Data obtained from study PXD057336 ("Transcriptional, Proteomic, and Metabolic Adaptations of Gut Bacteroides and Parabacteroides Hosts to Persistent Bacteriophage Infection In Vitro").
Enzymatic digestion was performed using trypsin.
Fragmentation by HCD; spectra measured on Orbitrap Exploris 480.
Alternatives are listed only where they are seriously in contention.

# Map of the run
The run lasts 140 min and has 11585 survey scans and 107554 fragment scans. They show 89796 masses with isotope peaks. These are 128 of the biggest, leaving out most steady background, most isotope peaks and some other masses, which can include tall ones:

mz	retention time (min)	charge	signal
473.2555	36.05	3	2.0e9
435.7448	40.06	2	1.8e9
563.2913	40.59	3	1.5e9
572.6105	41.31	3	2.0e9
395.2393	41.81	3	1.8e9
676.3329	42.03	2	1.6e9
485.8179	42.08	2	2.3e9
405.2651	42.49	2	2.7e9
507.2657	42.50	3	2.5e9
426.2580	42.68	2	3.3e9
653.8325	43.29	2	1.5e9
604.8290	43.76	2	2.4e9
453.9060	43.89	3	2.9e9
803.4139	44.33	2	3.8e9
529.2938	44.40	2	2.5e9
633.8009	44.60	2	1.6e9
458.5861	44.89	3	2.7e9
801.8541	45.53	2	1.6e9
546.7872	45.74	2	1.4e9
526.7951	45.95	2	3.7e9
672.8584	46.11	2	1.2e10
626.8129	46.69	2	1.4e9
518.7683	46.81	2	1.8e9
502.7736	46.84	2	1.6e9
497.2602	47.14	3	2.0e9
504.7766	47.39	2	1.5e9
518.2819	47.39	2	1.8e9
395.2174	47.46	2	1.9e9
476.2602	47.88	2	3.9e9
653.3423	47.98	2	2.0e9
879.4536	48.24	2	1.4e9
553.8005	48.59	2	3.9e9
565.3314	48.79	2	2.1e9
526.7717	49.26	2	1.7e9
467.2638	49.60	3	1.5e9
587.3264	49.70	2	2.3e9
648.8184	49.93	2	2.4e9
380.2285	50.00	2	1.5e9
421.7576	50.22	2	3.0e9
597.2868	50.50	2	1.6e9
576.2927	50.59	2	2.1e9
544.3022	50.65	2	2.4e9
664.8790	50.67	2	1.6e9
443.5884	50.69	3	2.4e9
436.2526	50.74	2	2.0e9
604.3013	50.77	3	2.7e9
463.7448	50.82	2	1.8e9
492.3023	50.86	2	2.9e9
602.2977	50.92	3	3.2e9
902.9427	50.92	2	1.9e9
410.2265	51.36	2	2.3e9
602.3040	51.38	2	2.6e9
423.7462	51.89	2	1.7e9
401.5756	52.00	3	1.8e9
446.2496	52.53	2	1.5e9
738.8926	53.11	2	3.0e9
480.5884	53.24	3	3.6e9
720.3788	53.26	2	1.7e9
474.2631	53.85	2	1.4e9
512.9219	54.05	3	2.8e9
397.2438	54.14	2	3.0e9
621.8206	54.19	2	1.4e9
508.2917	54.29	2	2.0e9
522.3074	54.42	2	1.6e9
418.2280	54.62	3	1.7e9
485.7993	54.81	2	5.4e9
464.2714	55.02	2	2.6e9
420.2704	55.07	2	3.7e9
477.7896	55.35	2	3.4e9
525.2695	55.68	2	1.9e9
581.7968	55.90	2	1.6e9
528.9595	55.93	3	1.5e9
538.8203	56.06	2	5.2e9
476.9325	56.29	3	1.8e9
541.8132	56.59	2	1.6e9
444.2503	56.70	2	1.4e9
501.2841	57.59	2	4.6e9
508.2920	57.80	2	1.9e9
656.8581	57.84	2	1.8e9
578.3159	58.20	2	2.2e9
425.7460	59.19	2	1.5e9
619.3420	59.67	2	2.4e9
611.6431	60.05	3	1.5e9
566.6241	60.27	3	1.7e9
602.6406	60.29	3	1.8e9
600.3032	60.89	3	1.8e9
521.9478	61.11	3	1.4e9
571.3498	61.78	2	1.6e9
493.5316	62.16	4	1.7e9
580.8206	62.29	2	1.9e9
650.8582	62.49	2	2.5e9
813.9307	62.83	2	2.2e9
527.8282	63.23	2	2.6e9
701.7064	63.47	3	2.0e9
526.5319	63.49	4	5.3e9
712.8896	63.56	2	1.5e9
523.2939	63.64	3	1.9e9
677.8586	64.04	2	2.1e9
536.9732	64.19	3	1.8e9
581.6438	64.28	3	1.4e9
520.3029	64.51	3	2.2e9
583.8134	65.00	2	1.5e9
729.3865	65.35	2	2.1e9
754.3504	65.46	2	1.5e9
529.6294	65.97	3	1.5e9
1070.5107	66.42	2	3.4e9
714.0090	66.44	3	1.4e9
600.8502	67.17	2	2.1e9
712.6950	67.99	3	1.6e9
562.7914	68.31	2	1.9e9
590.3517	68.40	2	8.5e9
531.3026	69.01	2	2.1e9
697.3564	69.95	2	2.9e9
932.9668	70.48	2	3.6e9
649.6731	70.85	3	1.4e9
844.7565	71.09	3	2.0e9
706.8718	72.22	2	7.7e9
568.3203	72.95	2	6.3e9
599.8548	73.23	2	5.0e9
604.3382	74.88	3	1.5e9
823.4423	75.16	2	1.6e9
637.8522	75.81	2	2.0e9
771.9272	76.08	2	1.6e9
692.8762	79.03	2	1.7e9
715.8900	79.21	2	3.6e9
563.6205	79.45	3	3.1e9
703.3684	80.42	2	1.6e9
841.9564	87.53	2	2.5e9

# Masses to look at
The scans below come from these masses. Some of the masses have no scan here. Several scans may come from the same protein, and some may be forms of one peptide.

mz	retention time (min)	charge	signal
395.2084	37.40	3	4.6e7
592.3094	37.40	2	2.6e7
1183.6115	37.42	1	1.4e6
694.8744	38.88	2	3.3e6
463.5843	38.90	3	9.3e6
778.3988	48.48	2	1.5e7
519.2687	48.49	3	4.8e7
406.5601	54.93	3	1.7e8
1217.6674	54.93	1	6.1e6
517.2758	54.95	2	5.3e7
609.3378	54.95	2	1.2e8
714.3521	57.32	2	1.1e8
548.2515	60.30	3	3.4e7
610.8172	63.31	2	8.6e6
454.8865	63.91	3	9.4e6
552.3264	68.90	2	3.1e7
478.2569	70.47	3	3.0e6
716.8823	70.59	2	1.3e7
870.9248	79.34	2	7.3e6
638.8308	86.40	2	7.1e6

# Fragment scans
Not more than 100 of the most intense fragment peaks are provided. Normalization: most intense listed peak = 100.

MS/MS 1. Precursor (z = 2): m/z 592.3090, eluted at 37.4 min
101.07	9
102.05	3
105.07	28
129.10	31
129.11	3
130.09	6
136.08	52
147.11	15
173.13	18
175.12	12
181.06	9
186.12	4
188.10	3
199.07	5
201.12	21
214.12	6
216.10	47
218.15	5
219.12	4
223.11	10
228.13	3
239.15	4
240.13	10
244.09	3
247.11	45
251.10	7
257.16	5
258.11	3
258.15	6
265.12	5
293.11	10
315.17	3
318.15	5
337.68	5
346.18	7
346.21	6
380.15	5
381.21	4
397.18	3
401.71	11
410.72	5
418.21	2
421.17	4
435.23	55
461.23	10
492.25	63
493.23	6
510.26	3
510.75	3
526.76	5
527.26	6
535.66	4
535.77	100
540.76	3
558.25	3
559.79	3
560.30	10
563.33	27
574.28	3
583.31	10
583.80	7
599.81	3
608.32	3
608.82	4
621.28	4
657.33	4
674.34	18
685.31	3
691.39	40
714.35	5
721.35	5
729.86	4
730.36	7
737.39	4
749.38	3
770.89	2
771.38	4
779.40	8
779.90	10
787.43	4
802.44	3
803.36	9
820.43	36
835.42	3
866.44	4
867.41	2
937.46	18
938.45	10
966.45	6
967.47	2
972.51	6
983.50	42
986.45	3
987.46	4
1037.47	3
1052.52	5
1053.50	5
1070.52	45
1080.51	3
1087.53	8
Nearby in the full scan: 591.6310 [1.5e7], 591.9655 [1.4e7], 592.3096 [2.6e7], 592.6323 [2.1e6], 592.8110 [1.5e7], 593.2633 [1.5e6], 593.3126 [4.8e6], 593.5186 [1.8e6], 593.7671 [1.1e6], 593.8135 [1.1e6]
Sequences that fit:
1) ISYEQKPYR - 99%
From: Tryptophan synthase beta chain (trpB, A0A3E4IAD5, Bacteroides intestinalis)
Ions assigned: [(175.12, "y1"), (435.23, "y3"), (563.33, "y4"), (691.39, "y5"), (820.43, "y6"), (410.72, "y6++"), (983.50, "y7"), (492.25, "y7++"), (1070.52, "y8"), (535.77, "y8++"), (201.12, "b2"), (493.23, "b4"), (621.28, "b5"), (749.38, "b6"), (418.21, "y3-NH3"), (337.68, "y5-NH3++"), (401.71, "y6-H2O++"), (1052.52, "y8-H2O"), (1053.50, "y8-NH3"), (526.76, "y8-H2O++"), (527.26, "y8-NH3++"), (346.18, "b3-H2O"), (173.13, "a2"), (583.31, "prec-H2O++"), (583.80, "prec-NH3++"), (223.11, "internal SY-CO"), (251.10, "internal SY"), (257.16, "internal QK"), (258.11, "internal EQ"), (265.12, "internal YE-CO"), (293.11, "internal YE"), (380.15, "internal SYE"), (421.17, "internal YEQ"), (101.07, "imm. Q"), (102.05, "imm. E"), (129.11, "imm. R"), (136.08, "imm. Y")]

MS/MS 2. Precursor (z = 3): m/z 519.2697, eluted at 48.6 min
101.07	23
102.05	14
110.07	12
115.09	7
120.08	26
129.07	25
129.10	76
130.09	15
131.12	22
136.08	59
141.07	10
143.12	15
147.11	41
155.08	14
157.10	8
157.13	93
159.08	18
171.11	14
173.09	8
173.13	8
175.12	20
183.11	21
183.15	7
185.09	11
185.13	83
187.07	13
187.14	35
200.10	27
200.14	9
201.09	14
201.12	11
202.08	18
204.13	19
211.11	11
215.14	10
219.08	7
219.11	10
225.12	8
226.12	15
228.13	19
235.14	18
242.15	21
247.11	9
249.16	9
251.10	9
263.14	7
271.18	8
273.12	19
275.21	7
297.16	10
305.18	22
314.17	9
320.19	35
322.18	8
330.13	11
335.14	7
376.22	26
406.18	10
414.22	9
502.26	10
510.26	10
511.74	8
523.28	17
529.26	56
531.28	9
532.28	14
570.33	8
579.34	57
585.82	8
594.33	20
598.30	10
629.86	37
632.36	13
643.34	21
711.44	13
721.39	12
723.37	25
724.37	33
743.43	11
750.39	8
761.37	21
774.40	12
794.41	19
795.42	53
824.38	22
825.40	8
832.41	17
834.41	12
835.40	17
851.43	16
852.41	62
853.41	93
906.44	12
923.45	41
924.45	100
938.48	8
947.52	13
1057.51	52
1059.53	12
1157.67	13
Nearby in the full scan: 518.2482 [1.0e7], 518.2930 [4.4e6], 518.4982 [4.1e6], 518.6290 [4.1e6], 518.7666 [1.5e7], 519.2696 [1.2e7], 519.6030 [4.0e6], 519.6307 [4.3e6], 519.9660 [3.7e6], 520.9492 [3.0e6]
Sequences that fit:
1) LNSAIPQAYYC[Carbamidomethyl]KK - 99%
From: Tryptophan synthase beta chain (trpB, A0A3E4IAD5, Bacteroides intestinalis)
Ions assigned: [(147.11, "y1"), (275.21, "y2"), (598.30, "y4"), (761.37, "y5"), (832.41, "y6"), (1057.51, "y8"), (529.26, "y8++"), (228.13, "b2"), (129.10, "y1-H2O"), (130.09, "y1-NH3"), (211.11, "b2-NH3"), (297.16, "b3-H2O"), (200.14, "a2"), (101.07, "imm. Q"), (136.08, "imm. Y")]

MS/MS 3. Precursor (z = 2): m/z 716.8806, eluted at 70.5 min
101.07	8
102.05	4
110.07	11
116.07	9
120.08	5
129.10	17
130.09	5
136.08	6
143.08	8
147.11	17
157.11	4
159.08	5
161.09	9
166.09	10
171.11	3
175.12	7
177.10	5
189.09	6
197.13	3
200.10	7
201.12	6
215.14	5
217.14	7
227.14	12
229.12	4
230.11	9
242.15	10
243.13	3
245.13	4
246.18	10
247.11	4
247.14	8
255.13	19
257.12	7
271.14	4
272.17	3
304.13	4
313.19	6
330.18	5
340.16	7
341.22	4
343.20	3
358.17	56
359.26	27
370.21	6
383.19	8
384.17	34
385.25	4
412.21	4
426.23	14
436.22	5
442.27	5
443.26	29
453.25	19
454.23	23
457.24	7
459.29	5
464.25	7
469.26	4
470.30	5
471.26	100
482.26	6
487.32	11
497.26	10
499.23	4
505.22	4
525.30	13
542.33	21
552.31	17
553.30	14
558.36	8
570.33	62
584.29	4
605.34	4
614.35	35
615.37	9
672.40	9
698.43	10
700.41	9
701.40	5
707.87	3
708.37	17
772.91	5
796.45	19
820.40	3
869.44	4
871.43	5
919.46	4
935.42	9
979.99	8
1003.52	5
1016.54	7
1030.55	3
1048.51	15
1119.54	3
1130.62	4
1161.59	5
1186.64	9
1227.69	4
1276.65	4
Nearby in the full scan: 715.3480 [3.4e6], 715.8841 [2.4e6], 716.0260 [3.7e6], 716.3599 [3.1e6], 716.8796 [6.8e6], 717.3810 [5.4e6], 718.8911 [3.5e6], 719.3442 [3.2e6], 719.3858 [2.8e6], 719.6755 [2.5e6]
Sequences that fit:
1) RFFLPEEEIPR - 90%
From: Tryptophan synthase beta chain (trpB, A0A3E4IAD5, Bacteroides intestinalis)
Ions assigned: [(175.12, "y1"), (272.17, "y2"), (385.25, "y3"), (869.44, "y7"), (1276.65, "y10"), (919.46, "b7"), (1048.51, "b8"), (1161.59, "b9"), (157.11, "y1-H2O"), (707.87, "prec-H2O++"), (708.37, "prec-NH3++"), (102.05, "imm. E"), (120.08, "imm. F")]

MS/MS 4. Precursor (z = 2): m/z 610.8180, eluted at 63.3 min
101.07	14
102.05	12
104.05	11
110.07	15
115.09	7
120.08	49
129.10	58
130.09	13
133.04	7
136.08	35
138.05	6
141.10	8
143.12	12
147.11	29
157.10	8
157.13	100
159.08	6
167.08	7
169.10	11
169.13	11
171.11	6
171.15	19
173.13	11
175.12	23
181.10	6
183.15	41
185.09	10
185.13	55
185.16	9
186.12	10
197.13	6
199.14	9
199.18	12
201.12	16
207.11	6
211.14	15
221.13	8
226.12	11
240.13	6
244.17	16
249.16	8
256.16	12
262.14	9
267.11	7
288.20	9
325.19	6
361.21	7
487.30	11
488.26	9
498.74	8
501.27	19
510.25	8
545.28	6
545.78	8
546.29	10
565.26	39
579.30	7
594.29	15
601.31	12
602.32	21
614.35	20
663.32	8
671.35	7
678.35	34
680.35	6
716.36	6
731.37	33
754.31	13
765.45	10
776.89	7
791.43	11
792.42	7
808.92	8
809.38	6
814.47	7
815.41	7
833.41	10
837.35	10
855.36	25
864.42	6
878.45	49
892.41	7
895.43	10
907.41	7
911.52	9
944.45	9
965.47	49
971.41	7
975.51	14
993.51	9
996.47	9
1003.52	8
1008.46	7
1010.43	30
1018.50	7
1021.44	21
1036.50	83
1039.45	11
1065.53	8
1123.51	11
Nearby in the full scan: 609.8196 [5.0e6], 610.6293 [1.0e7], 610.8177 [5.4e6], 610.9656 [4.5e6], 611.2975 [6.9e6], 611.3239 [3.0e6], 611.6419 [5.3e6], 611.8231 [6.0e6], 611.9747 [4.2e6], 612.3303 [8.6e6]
Sequences that fit:
1) AIASFEDQLAR - 99%
From: Aldo/keto reductase (DWZ95_19005, A0A415N0L1, Bacteroides intestinalis)
Ions assigned: [(175.12, "y1"), (487.30, "y4"), (731.37, "y6"), (965.47, "y8"), (1036.50, "y9"), (185.13, "b2"), (256.16, "b3"), (1018.50, "y9-H2O"), (325.19, "b4-H2O"), (157.13, "a2"), (101.07, "imm. Q"), (102.05, "imm. E"), (120.08, "imm. F")]
Probably mixed in: VVEHEC[Carbamidomethyl]TPSILGM[Oxidation]VDK, charge 3, m/z 610.63; its peaks: y1 147.11, b2 199.14, y2 262.14, y3 361.21, y5 565.26, b5 594.29, y6 678.35, b6 754.31, y7 791.43, b7 855.36, y9 975.51, b9 1039.45

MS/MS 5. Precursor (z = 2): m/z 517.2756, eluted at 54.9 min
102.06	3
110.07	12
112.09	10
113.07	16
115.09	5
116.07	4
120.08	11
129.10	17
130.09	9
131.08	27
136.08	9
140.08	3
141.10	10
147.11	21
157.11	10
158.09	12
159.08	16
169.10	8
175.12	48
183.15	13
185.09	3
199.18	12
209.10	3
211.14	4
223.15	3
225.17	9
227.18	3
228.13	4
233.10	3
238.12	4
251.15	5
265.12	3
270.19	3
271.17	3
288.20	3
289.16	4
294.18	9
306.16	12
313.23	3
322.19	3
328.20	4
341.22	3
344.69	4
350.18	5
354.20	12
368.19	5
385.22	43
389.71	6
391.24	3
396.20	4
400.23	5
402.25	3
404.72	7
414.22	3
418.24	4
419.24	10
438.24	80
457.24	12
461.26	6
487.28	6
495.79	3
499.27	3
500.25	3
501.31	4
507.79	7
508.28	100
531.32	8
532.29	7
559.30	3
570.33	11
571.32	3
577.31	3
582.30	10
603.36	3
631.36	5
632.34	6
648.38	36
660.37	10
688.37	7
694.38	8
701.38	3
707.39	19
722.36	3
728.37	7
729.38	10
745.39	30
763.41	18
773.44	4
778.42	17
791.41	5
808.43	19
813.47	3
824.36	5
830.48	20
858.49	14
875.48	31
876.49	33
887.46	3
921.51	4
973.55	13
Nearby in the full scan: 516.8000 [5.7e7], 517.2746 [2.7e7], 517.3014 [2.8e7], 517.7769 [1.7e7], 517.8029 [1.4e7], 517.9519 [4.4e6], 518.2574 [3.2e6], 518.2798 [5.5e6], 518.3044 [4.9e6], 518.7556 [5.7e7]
Sequences that fit:
1) GTPAHIYFK - 99%
From: Tryptophan synthase beta chain (trpB, A0A3E4IAD5, Bacteroides intestinalis)
Ions assigned: [(147.11, "y1"), (294.18, "y2"), (457.24, "y3"), (570.33, "y4"), (707.39, "y5"), (354.20, "y5++"), (778.42, "y6"), (389.71, "y6++"), (875.48, "y7"), (438.24, "y7++"), (159.08, "b2"), (577.31, "b6"), (129.10, "y1-H2O"), (130.09, "y1-NH3"), (238.12, "b3-H2O"), (559.30, "b6-H2O"), (722.36, "b7-H2O"), (131.08, "a2"), (228.13, "a3"), (306.16, "internal PAH"), (322.19, "internal AHI"), (414.22, "internal HIY"), (419.24, "internal PAHI"), (582.30, "internal PAHIY"), (729.38, "internal PAHIYF"), (110.07, "imm. H"), (120.08, "imm. F"), (136.08, "imm. Y"), (876.49, "y7 iso1")]

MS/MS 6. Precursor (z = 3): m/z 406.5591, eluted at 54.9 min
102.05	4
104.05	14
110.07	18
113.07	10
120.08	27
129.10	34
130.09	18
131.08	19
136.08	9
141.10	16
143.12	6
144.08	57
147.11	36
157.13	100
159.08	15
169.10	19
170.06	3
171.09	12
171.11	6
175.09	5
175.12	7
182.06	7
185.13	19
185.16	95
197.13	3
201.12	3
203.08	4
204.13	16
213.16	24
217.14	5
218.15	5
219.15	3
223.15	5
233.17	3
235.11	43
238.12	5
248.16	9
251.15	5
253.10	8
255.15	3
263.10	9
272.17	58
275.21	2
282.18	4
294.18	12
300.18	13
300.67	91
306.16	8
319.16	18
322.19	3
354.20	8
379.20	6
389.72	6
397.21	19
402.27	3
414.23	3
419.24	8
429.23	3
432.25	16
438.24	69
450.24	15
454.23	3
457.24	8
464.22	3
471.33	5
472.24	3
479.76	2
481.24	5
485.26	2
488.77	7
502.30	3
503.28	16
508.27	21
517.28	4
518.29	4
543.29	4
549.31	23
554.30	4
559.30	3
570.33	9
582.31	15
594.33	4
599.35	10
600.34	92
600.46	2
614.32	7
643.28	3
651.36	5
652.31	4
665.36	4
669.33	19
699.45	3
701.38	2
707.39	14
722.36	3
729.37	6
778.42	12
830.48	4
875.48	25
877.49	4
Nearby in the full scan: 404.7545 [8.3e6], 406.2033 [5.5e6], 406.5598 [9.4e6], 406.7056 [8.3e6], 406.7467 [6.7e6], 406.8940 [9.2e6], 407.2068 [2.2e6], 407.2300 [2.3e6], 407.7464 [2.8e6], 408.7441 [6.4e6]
Compared with scan 5, this peptide measures about 184.12 Da heavier. The two peak together, so the shorter may have broken off the longer in the ion source. The peaks in common include that scan's y3, y4, y5, y5++, y6, y6++, y7 and y7++.
Sequences that fit:
1) ALGTPAHIYFK - 99%
From: Tryptophan synthase beta chain (trpB, A0A3E4IAD5, Bacteroides intestinalis)
Ions assigned: [(147.11, "y1"), (294.18, "y2"), (457.24, "y3"), (570.33, "y4"), (707.39, "y5"), (354.20, "y5++"), (778.42, "y6"), (389.72, "y6++"), (875.48, "y7"), (438.24, "y7++"), (488.77, "y8++"), (517.28, "y9++"), (185.13, "b2"), (129.10, "y1-H2O"), (130.09, "y1-NH3"), (479.76, "y8-H2O++"), (508.27, "y9-H2O++"), (157.13, "a2"), (306.16, "internal PAH"), (322.19, "internal AHI"), (419.24, "internal PAHI"), (729.37, "internal PAHIYF"), (110.07, "imm. H"), (120.08, "imm. F"), (136.08, "imm. Y")]

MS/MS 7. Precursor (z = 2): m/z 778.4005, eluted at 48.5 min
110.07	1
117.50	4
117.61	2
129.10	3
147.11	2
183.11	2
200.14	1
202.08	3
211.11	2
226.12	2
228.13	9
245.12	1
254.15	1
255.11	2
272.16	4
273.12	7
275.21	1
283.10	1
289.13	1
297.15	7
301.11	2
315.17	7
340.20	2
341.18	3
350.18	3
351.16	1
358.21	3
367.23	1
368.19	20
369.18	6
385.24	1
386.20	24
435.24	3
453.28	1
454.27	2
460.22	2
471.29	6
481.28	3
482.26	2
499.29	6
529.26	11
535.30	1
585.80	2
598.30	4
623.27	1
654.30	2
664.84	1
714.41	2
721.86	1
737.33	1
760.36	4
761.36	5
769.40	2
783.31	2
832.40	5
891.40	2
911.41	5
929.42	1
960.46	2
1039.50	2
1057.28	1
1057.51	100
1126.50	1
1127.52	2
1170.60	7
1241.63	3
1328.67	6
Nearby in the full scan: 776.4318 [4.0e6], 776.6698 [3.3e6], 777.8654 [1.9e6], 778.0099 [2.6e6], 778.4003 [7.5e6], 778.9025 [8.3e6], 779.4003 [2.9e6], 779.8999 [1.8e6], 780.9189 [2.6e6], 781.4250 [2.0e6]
Same neutral mass as scan 2, in a different charge state and at about the same time. The peaks in common include scan 2's b2, y1, y2, y4, y5, y6, y8 and y8++.
Sequences that fit:
1) LNSAIPQAYYC[Carbamidomethyl]KK - 99%
From: Tryptophan synthase beta chain (trpB, A0A3E4IAD5, Bacteroides intestinalis)
Ions assigned: [(147.11, "y1"), (275.21, "y2"), (435.24, "y3"), (598.30, "y4"), (761.36, "y5"), (832.40, "y6"), (960.46, "y7"), (1057.51, "y8"), (529.26, "y8++"), (1170.60, "y9"), (585.80, "y9++"), (1241.63, "y10"), (1328.67, "y11"), (664.84, "y11++"), (721.86, "y12++"), (228.13, "b2"), (315.17, "b3"), (386.20, "b4"), (499.29, "b5"), (129.10, "y1-H2O"), (211.11, "b2-NH3"), (297.15, "b3-H2O"), (368.19, "b4-H2O"), (369.18, "b4-NH3"), (481.28, "b5-H2O"), (482.26, "b5-NH3"), (200.14, "a2"), (358.21, "a4"), (471.29, "a5"), (769.40, "prec-H2O++"), (202.08, "internal NS"), (226.12, "internal PQ"), (254.15, "internal SAI-H2O"), (255.11, "internal NSA-H2O"), (272.16, "internal SAI"), (273.12, "internal NSA"), (289.13, "internal C[Carbamidomethyl]K"), (460.22, "internal PQAY"), (783.31, "internal PQAYYC[Carbamidomethyl]")]

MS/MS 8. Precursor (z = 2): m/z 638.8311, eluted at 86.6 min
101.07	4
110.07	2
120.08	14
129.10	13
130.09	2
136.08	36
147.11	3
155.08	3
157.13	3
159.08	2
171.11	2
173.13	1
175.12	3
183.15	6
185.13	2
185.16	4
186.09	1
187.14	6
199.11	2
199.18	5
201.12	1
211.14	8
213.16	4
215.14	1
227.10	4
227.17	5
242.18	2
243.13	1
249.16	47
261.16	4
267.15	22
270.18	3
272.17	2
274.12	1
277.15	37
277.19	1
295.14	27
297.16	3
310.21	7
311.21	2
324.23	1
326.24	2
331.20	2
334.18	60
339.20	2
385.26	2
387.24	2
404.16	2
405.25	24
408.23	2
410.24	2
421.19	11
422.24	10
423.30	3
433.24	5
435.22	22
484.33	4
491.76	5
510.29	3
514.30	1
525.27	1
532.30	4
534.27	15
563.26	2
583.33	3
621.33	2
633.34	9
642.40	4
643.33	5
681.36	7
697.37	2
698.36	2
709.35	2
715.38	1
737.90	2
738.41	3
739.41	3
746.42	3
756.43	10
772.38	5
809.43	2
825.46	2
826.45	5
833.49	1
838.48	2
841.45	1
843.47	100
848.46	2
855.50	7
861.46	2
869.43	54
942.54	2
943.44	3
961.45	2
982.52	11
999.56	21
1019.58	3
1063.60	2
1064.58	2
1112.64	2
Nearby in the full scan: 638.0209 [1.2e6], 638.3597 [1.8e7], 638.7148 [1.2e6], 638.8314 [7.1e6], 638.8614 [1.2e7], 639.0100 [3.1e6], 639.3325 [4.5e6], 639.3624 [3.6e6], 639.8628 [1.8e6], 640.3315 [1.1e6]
Relative to scan 3, the neutral mass is about 156.10 Da lighter. Shared peaks include that scan's y1, y2, y3 and y7.
Sequences that fit:
1) FFLPEEEIPR - 99%
From: Tryptophan synthase beta chain (trpB, A0A3E4IAD5, Bacteroides intestinalis)
Ions assigned: [(175.12, "y1"), (272.17, "y2"), (385.26, "y3"), (514.30, "y4"), (643.33, "y5"), (772.38, "y6"), (869.43, "y7"), (435.22, "y7++"), (982.52, "y8"), (491.76, "y8++"), (295.14, "b2"), (408.23, "b3"), (267.15, "a2"), (120.08, "imm. F")]
Probably mixed in: YLGVPLVLC[Carbamidomethyl]NK, charge 2, m/z 638.36; its peaks: y1 147.11, y2 261.16, b2 277.15, b3 334.18, y3 421.19, b4 433.24, y4 534.27, y5 633.34, y6 746.42, y7 843.47, y8 942.54, y9 999.56

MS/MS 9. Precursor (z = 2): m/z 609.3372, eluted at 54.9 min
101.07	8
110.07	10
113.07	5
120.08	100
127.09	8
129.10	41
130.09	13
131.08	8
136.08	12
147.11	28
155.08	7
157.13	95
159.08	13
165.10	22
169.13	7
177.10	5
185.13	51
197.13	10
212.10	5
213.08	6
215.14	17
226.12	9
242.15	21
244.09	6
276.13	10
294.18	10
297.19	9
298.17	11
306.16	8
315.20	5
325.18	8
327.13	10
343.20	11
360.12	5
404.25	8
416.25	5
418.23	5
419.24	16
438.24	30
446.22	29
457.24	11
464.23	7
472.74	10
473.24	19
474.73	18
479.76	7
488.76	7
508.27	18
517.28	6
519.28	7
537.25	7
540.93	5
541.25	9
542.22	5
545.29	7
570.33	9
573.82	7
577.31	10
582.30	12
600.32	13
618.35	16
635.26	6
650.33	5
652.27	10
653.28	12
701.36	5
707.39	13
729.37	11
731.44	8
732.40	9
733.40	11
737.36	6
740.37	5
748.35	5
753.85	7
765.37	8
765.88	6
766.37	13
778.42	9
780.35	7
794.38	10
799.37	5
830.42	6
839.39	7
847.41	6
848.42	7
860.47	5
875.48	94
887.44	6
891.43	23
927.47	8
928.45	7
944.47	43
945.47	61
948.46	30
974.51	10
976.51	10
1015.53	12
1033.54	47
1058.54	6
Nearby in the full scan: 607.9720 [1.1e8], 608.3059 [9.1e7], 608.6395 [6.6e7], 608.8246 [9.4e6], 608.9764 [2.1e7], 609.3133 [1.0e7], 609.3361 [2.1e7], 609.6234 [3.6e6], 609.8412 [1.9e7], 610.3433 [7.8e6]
Same neutral mass as scan 6, at another charge and at about the same time. Recurring here: scan 6's y2, y3, y4, y5, y6, y7, y7++ and y8++.
Sequences that fit:
1) ALGTPAHIYFK - 99%
From: Tryptophan synthase beta chain (trpB, A0A3E4IAD5, Bacteroides intestinalis)
Ions assigned: [(147.11, "y1"), (294.18, "y2"), (457.24, "y3"), (570.33, "y4"), (707.39, "y5"), (778.42, "y6"), (875.48, "y7"), (438.24, "y7++"), (976.51, "y8"), (488.76, "y8++"), (1033.54, "y9"), (573.82, "y10++"), (185.13, "b2"), (242.15, "b3"), (343.20, "b4"), (129.10, "y1-H2O"), (130.09, "y1-NH3"), (479.76, "y8-H2O++"), (1015.53, "y9-H2O"), (508.27, "y9-H2O++"), (325.18, "b4-H2O"), (157.13, "a2"), (315.20, "a4"), (600.32, "prec-H2O++"), (131.08, "internal GT-CO"), (159.08, "internal GT"), (306.16, "internal PAH"), (419.24, "internal PAHI"), (582.30, "internal PAHIY"), (729.37, "internal PAHIYF"), (110.07, "imm. H"), (120.08, "imm. F"), (136.08, "imm. Y")]
Probably mixed in: FQQTM[Oxidation]ILPDNVDKEK, charge 3, m/z 607.97; its peaks: b2 276.13, y3 404.25, y4 519.28, y5 618.35, b5 652.27, y7 847.41, y8 944.47

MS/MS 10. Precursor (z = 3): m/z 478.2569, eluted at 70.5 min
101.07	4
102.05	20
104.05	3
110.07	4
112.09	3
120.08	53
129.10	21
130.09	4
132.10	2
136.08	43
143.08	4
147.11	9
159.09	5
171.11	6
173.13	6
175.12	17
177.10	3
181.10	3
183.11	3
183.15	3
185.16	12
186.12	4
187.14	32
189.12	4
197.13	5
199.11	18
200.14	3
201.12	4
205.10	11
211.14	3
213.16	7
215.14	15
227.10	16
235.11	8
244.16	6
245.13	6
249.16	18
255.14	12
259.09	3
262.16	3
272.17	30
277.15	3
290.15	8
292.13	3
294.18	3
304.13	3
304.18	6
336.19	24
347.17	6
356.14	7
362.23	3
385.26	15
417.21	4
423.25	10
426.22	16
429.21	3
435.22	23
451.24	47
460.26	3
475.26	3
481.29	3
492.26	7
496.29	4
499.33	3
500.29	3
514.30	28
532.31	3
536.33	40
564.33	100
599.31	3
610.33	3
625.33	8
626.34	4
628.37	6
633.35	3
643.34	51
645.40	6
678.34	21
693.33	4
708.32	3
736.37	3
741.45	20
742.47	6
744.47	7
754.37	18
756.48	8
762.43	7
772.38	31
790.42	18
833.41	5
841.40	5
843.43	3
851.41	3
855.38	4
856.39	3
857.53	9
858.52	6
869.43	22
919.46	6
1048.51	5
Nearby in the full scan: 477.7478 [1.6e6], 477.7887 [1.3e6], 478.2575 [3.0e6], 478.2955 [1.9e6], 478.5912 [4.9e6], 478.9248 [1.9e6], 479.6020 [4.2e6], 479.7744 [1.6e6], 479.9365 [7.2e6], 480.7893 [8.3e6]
Same neutral mass as scan 3, in a different charge state and at about the same time. Shared peaks include that scan's b7, b8, y1, y2, y3 and y7.
Sequences that fit:
1) RFFLPEEEIPR - 99%
From: Tryptophan synthase beta chain (trpB, A0A3E4IAD5, Bacteroides intestinalis)
Ions assigned: [(175.12, "y1"), (272.17, "y2"), (385.26, "y3"), (514.30, "y4"), (643.34, "y5"), (772.38, "y6"), (869.43, "y7"), (435.22, "y7++"), (304.18, "b2"), (451.24, "b3"), (564.33, "b4"), (790.42, "b6"), (919.46, "b7"), (1048.51, "b8"), (255.14, "y2-NH3"), (496.29, "y4-H2O"), (625.33, "y5-H2O"), (754.37, "y6-H2O"), (426.22, "y7-H2O++"), (423.25, "a3"), (536.33, "a4"), (762.43, "a6"), (183.15, "internal LP-CO"), (199.11, "internal PE-CO"), (211.14, "internal LP"), (227.10, "internal PE"), (259.09, "internal EE"), (356.14, "internal PEE"), (102.05, "imm. E"), (112.09, "imm. R-NH3"), (120.08, "imm. F")]

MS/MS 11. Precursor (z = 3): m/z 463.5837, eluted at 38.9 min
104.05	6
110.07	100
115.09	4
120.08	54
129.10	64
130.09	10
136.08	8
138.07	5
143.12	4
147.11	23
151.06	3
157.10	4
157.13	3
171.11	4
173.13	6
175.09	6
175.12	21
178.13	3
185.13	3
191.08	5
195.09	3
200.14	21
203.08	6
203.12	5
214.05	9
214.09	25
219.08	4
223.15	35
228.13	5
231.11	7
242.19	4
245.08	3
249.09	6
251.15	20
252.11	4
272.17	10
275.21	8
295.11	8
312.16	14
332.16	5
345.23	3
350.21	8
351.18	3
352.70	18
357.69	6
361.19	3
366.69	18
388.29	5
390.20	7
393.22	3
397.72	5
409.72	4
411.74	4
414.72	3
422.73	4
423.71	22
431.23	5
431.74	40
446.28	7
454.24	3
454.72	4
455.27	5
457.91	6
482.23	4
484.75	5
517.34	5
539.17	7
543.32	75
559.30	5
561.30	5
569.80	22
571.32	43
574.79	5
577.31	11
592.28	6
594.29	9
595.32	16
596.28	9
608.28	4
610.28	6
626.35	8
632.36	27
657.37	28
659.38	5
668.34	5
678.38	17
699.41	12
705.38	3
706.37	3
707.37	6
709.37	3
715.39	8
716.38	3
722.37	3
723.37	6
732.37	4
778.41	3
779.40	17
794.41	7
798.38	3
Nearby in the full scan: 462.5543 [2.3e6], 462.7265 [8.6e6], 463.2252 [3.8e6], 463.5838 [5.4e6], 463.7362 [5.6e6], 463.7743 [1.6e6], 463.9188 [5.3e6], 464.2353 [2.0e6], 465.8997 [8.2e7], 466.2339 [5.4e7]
Sequences that fit:
1) HIGLSSHNPTVAR - 99%
From: Aldo/keto reductase (DWZ95_19005, A0A415N0L1, Bacteroides intestinalis)
Ions assigned: [(175.12, "y1"), (345.23, "y3"), (543.32, "y5"), (272.17, "y5++"), (657.37, "y6"), (397.72, "y7++"), (484.75, "y9++"), (569.80, "y11++"), (626.35, "y12++"), (251.15, "b2"), (595.32, "b6"), (366.69, "b7++"), (423.71, "b8++"), (577.31, "b6-H2O"), (357.69, "b7-H2O++"), (223.15, "a2"), (457.91, "prec-NH3+++"), (110.07, "imm. H")]

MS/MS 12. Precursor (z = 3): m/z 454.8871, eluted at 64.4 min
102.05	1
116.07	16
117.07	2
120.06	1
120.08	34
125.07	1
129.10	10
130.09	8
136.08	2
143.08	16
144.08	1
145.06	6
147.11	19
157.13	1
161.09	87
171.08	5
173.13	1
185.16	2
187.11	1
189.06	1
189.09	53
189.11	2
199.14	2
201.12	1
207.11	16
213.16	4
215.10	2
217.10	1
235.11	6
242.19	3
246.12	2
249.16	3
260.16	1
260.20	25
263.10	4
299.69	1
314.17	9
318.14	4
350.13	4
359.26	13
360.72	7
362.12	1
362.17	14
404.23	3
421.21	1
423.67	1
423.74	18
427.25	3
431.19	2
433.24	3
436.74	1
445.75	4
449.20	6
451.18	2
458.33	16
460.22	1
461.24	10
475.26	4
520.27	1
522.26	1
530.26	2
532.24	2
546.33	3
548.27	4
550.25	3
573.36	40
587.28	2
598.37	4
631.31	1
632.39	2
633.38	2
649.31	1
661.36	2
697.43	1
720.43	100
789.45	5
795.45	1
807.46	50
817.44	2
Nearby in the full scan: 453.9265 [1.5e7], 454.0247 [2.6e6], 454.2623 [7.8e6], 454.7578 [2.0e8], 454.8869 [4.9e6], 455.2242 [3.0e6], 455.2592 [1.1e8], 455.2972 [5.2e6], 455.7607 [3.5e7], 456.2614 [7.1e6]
Sequences that fit: unassigned
Seems to contain ions of: TSFDVVLK, charge 2, m/z 454.76; its peaks: y1 147.11, b2 189.09, y2 260.20, y3 359.26, b4 451.18, y4 458.33, b5 550.25, y5 573.36, y6 720.43, y7 807.46

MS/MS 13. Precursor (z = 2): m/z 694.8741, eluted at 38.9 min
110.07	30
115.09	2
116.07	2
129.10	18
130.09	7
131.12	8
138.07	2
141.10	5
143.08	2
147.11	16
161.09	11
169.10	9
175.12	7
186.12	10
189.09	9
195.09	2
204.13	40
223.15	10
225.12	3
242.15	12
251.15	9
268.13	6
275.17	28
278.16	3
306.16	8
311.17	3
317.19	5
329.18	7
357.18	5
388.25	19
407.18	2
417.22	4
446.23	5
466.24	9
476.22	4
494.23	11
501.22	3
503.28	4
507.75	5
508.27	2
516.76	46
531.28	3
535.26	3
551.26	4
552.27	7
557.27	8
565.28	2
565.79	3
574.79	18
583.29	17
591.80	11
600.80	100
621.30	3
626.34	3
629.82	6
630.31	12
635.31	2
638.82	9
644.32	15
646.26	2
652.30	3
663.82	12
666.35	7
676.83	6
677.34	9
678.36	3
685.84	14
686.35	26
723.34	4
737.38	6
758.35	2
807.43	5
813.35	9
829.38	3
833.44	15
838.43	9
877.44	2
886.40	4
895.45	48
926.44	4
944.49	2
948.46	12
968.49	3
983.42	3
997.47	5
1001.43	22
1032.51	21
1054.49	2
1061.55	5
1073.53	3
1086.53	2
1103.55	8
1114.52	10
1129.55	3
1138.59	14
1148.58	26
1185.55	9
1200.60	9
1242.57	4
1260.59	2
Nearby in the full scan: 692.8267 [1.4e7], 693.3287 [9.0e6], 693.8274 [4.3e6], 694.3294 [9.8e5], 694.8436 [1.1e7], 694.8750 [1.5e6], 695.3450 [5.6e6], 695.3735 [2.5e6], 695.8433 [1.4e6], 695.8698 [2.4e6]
Same neutral mass as scan 11, at another charge and at about the same time. The peaks in common include scan 11's b2, y1 and y12++.
Sequences that fit:
1) HIGLSSHNPTVAR - 90%
From: Aldo/keto reductase (DWZ95_19005, A0A415N0L1, Bacteroides intestinalis)
Ions assigned: [(175.12, "y1"), (968.49, "y9"), (1138.59, "y11"), (626.34, "y12++"), (251.15, "b2"), (926.44, "b9-NH3"), (223.15, "a2"), (110.07, "imm. H")]
Probably mixed in: TSPAHGTAYDIAGK, charge 2, m/z 694.84; its peaks: y1 147.11, b2 189.09, y2 204.13, y3 275.17, b4 357.18, y4 388.25, b5 494.23, y5 503.28, b6 551.26, b7 652.30, y6 666.35, b8 723.34, y7 737.38, y8 838.43, b9 886.40, y9 895.45, b10 1001.43, y10 1032.51, y11 1103.55, b11 1114.52, b12 1185.55, y12 1200.60, b13 1242.57

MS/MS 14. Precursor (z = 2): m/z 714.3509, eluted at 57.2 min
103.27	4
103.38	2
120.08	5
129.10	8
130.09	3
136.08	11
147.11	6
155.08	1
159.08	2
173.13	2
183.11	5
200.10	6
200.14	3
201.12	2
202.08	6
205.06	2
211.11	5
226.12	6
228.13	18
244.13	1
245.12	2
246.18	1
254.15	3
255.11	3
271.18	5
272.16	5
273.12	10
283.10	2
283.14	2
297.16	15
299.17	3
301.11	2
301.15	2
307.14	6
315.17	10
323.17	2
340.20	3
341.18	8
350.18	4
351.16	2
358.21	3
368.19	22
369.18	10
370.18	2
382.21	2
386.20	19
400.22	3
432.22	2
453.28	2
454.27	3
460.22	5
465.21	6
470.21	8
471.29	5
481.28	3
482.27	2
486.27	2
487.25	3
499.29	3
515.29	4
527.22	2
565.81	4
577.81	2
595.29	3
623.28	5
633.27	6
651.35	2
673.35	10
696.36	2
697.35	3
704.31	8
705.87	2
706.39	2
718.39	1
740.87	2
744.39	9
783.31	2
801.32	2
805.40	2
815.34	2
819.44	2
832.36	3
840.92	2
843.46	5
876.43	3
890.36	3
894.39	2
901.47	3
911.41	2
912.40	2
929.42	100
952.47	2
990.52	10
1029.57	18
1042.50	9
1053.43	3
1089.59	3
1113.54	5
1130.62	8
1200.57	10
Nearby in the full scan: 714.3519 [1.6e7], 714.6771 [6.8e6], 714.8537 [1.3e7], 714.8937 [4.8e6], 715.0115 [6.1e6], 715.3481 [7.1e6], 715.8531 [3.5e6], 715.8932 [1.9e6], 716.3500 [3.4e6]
Compared with scan 7, the neutral mass is about 128.10 Da lighter. Shared peaks include scan 7's b2, b3, b4, b5 and y1. Shifted by that mass: that scan's y3 to 307.14 (y2 here), y4 to 470.21 (y3 here), y5 to 633.27 (y4 here), y6 to 704.31 (y5 here), y7 to 832.36 (y6 here).
Sequences that fit:
1) LNSAIPQAYYC[Carbamidomethyl]K - 99%
From: Tryptophan synthase beta chain (trpB, A0A3E4IAD5, Bacteroides intestinalis)
Ions assigned: [(147.11, "y1"), (307.14, "y2"), (470.21, "y3"), (633.27, "y4"), (704.31, "y5"), (832.36, "y6"), (929.42, "y7"), (465.21, "y7++"), (1042.50, "y8"), (1113.54, "y9"), (1200.57, "y10"), (228.13, "b2"), (315.17, "b3"), (386.20, "b4"), (499.29, "b5"), (129.10, "y1-H2O"), (130.09, "y1-NH3"), (815.34, "y6-NH3"), (211.11, "b2-NH3"), (297.16, "b3-H2O"), (368.19, "b4-H2O"), (369.18, "b4-NH3"), (481.28, "b5-H2O"), (706.39, "b7-H2O"), (200.14, "a2"), (358.21, "a4"), (471.29, "a5"), (159.08, "internal SA"), (200.10, "internal QA"), (202.08, "internal NS"), (226.12, "internal PQ"), (254.15, "internal SAI-H2O"), (255.11, "internal NSA-H2O"), (272.16, "internal SAI"), (273.12, "internal NSA"), (460.22, "internal PQAY"), (623.28, "internal PQAYY"), (783.31, "internal PQAYYC[Carbamidomethyl]"), (136.08, "imm. Y")]
Probably mixed in: VSGM[Oxidation]AAEGGNYVFVAPDKEGK, charge 3, m/z 714.68; its peaks: b3 244.13, y6 673.35, y7 744.39, b10 890.36, y9 990.52, b11 1053.43, y10 1089.59

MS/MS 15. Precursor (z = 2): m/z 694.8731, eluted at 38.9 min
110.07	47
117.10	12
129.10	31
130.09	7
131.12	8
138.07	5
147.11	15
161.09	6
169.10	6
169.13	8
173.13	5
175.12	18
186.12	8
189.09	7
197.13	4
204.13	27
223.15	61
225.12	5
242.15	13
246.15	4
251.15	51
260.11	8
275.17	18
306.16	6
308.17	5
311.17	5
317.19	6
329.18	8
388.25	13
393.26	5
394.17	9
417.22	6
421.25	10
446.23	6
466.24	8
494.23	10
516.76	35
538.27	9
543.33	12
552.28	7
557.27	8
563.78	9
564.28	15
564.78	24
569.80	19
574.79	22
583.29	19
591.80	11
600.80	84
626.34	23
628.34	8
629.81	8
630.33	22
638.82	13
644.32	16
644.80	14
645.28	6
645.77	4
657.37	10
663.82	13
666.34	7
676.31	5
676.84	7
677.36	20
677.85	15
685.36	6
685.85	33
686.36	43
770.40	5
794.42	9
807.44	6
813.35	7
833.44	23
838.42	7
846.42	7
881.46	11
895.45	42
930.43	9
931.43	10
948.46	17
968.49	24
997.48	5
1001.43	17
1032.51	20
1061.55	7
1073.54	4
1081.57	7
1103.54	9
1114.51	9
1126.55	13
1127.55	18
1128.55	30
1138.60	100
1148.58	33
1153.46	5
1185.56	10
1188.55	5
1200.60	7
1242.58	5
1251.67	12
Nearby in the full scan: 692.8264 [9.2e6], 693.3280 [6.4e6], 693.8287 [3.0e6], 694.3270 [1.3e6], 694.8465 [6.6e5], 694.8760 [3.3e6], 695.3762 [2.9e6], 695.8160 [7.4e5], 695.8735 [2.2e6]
Same precursor as scan 13 and at about the same time. Shared peaks include scan 13's b2, y1, y9, y11 and y12++.
Sequences that fit:
1) HIGLSSHNPTVAR - 99%
From: Aldo/keto reductase (DWZ95_19005, A0A415N0L1, Bacteroides intestinalis)
Ions assigned: [(175.12, "y1"), (246.15, "y2"), (543.33, "y5"), (657.37, "y6"), (329.18, "y6++"), (794.42, "y7"), (881.46, "y8"), (968.49, "y9"), (1081.57, "y10"), (1138.60, "y11"), (569.80, "y11++"), (1251.67, "y12"), (626.34, "y12++"), (251.15, "b2"), (308.17, "b3"), (421.25, "b4"), (846.42, "b8"), (1126.55, "b11-NH3"), (563.78, "b11-NH3++"), (223.15, "a2"), (393.26, "a4"), (686.36, "prec-NH3++"), (110.07, "imm. H")]
Probably mixed in: TSPAHGTAYDIAGK, charge 2, m/z 694.84; its peaks: y1 147.11, b2 189.09, y2 204.13, y3 275.17, y4 388.25, b5 494.23, y6 666.34, y9 895.45, b10 1001.43, y10 1032.51, y11 1103.54, b11 1114.51, b12 1185.56, y12 1200.60

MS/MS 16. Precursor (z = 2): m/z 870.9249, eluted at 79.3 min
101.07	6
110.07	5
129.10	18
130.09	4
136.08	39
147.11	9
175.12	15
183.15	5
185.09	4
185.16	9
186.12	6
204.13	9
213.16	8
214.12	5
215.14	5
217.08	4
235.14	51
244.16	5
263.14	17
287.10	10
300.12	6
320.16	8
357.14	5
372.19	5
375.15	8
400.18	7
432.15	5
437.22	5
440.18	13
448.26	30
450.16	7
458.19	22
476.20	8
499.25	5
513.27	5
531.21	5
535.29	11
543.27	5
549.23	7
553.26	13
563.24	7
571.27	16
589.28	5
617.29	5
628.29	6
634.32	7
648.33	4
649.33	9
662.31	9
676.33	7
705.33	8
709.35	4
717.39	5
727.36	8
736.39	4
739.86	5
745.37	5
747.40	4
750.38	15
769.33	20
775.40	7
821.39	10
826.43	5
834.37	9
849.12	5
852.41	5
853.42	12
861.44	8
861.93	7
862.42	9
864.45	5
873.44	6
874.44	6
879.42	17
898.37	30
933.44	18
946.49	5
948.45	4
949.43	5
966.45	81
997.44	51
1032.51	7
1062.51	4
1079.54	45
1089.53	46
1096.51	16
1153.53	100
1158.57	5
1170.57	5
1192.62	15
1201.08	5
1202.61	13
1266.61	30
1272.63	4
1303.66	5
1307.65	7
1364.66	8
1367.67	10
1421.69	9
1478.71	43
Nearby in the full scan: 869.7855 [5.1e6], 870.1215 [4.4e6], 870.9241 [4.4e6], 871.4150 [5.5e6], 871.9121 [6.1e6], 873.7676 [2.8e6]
Sequences that fit:
1) VYGGGDLLSETNSPFGK - 99%
From: Aldo/keto reductase (DWZ95_19005, A0A415N0L1, Bacteroides intestinalis)
Ions assigned: [(147.11, "y1"), (204.13, "y2"), (448.26, "y4"), (535.29, "y5"), (649.33, "y6"), (750.38, "y7"), (879.42, "y8"), (966.45, "y9"), (1079.54, "y10"), (1192.62, "y11"), (1307.65, "y12"), (1364.66, "y13"), (1421.69, "y14"), (1478.71, "y15"), (739.86, "y15++"), (821.39, "y16++"), (263.14, "b2"), (320.16, "b3"), (549.23, "b6"), (662.31, "b7"), (775.40, "b8"), (862.42, "b9"), (129.10, "y1-H2O"), (130.09, "y1-NH3"), (186.12, "y2-H2O"), (948.45, "y9-H2O"), (949.43, "y9-NH3"), (1062.51, "y10-NH3"), (235.14, "a2"), (634.32, "a7"), (747.40, "a8"), (287.10, "internal GGGD"), (400.18, "internal TNSP"), (136.08, "imm. Y")]
Probably mixed in: GTDTTIGVVEGM[Oxidation]QFDR, charge 2, m/z 871.41; its peaks: y1 175.12, b4 375.15, b5 476.20, b6 589.28, b8 745.37, y6 769.33, y7 898.37, y8 997.44, y9 1096.51, y10 1153.53, y11 1266.61

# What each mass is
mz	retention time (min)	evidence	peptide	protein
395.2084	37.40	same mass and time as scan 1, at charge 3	ISYEQKPYR	trpB
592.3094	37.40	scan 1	ISYEQKPYR	trpB
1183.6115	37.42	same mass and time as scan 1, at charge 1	ISYEQKPYR	trpB
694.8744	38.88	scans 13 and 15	HIGLSSHNPTVAR	Aldo/keto reductase (A0A415N0L1)
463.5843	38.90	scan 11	HIGLSSHNPTVAR	Aldo/keto reductase (A0A415N0L1)
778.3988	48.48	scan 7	LNSAIPQAYYC[Carbamidomethyl]KK	trpB
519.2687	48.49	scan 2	LNSAIPQAYYC[Carbamidomethyl]KK	trpB
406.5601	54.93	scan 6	ALGTPAHIYFK	trpB
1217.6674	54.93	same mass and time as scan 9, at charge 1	ALGTPAHIYFK	trpB
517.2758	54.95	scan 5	GTPAHIYFK	trpB
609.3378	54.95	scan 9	ALGTPAHIYFK	trpB
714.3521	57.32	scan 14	LNSAIPQAYYC[Carbamidomethyl]K	trpB
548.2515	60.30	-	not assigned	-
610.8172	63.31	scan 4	AIASFEDQLAR	Aldo/keto reductase (A0A415N0L1)
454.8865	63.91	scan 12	not assigned	-
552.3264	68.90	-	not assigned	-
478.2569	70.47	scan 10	RFFLPEEEIPR	trpB
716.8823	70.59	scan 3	RFFLPEEEIPR	trpB
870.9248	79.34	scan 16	VYGGGDLLSETNSPFGK	Aldo/keto reductase (A0A415N0L1)
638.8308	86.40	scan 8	FFLPEEEIPR	trpB

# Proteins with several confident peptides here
- Scans 1, 2, 3, 5, 6, 7, 8, 9, 10 and 14: 7 peptides of Tryptophan synthase beta chain (trpB, A0A3E4IAD5, Bacteroides intestinalis). These scans cover residues 7-17, 94-104, 116-128 and 165-173 of its 455 residues.
- Scans 4, 11, 13, 15 and 16: 3 peptides of Aldo/keto reductase (DWZ95_19005, A0A415N0L1, Bacteroides intestinalis). These scans cover residues 94-104, 147-159 and 226-242 of its 382 residues.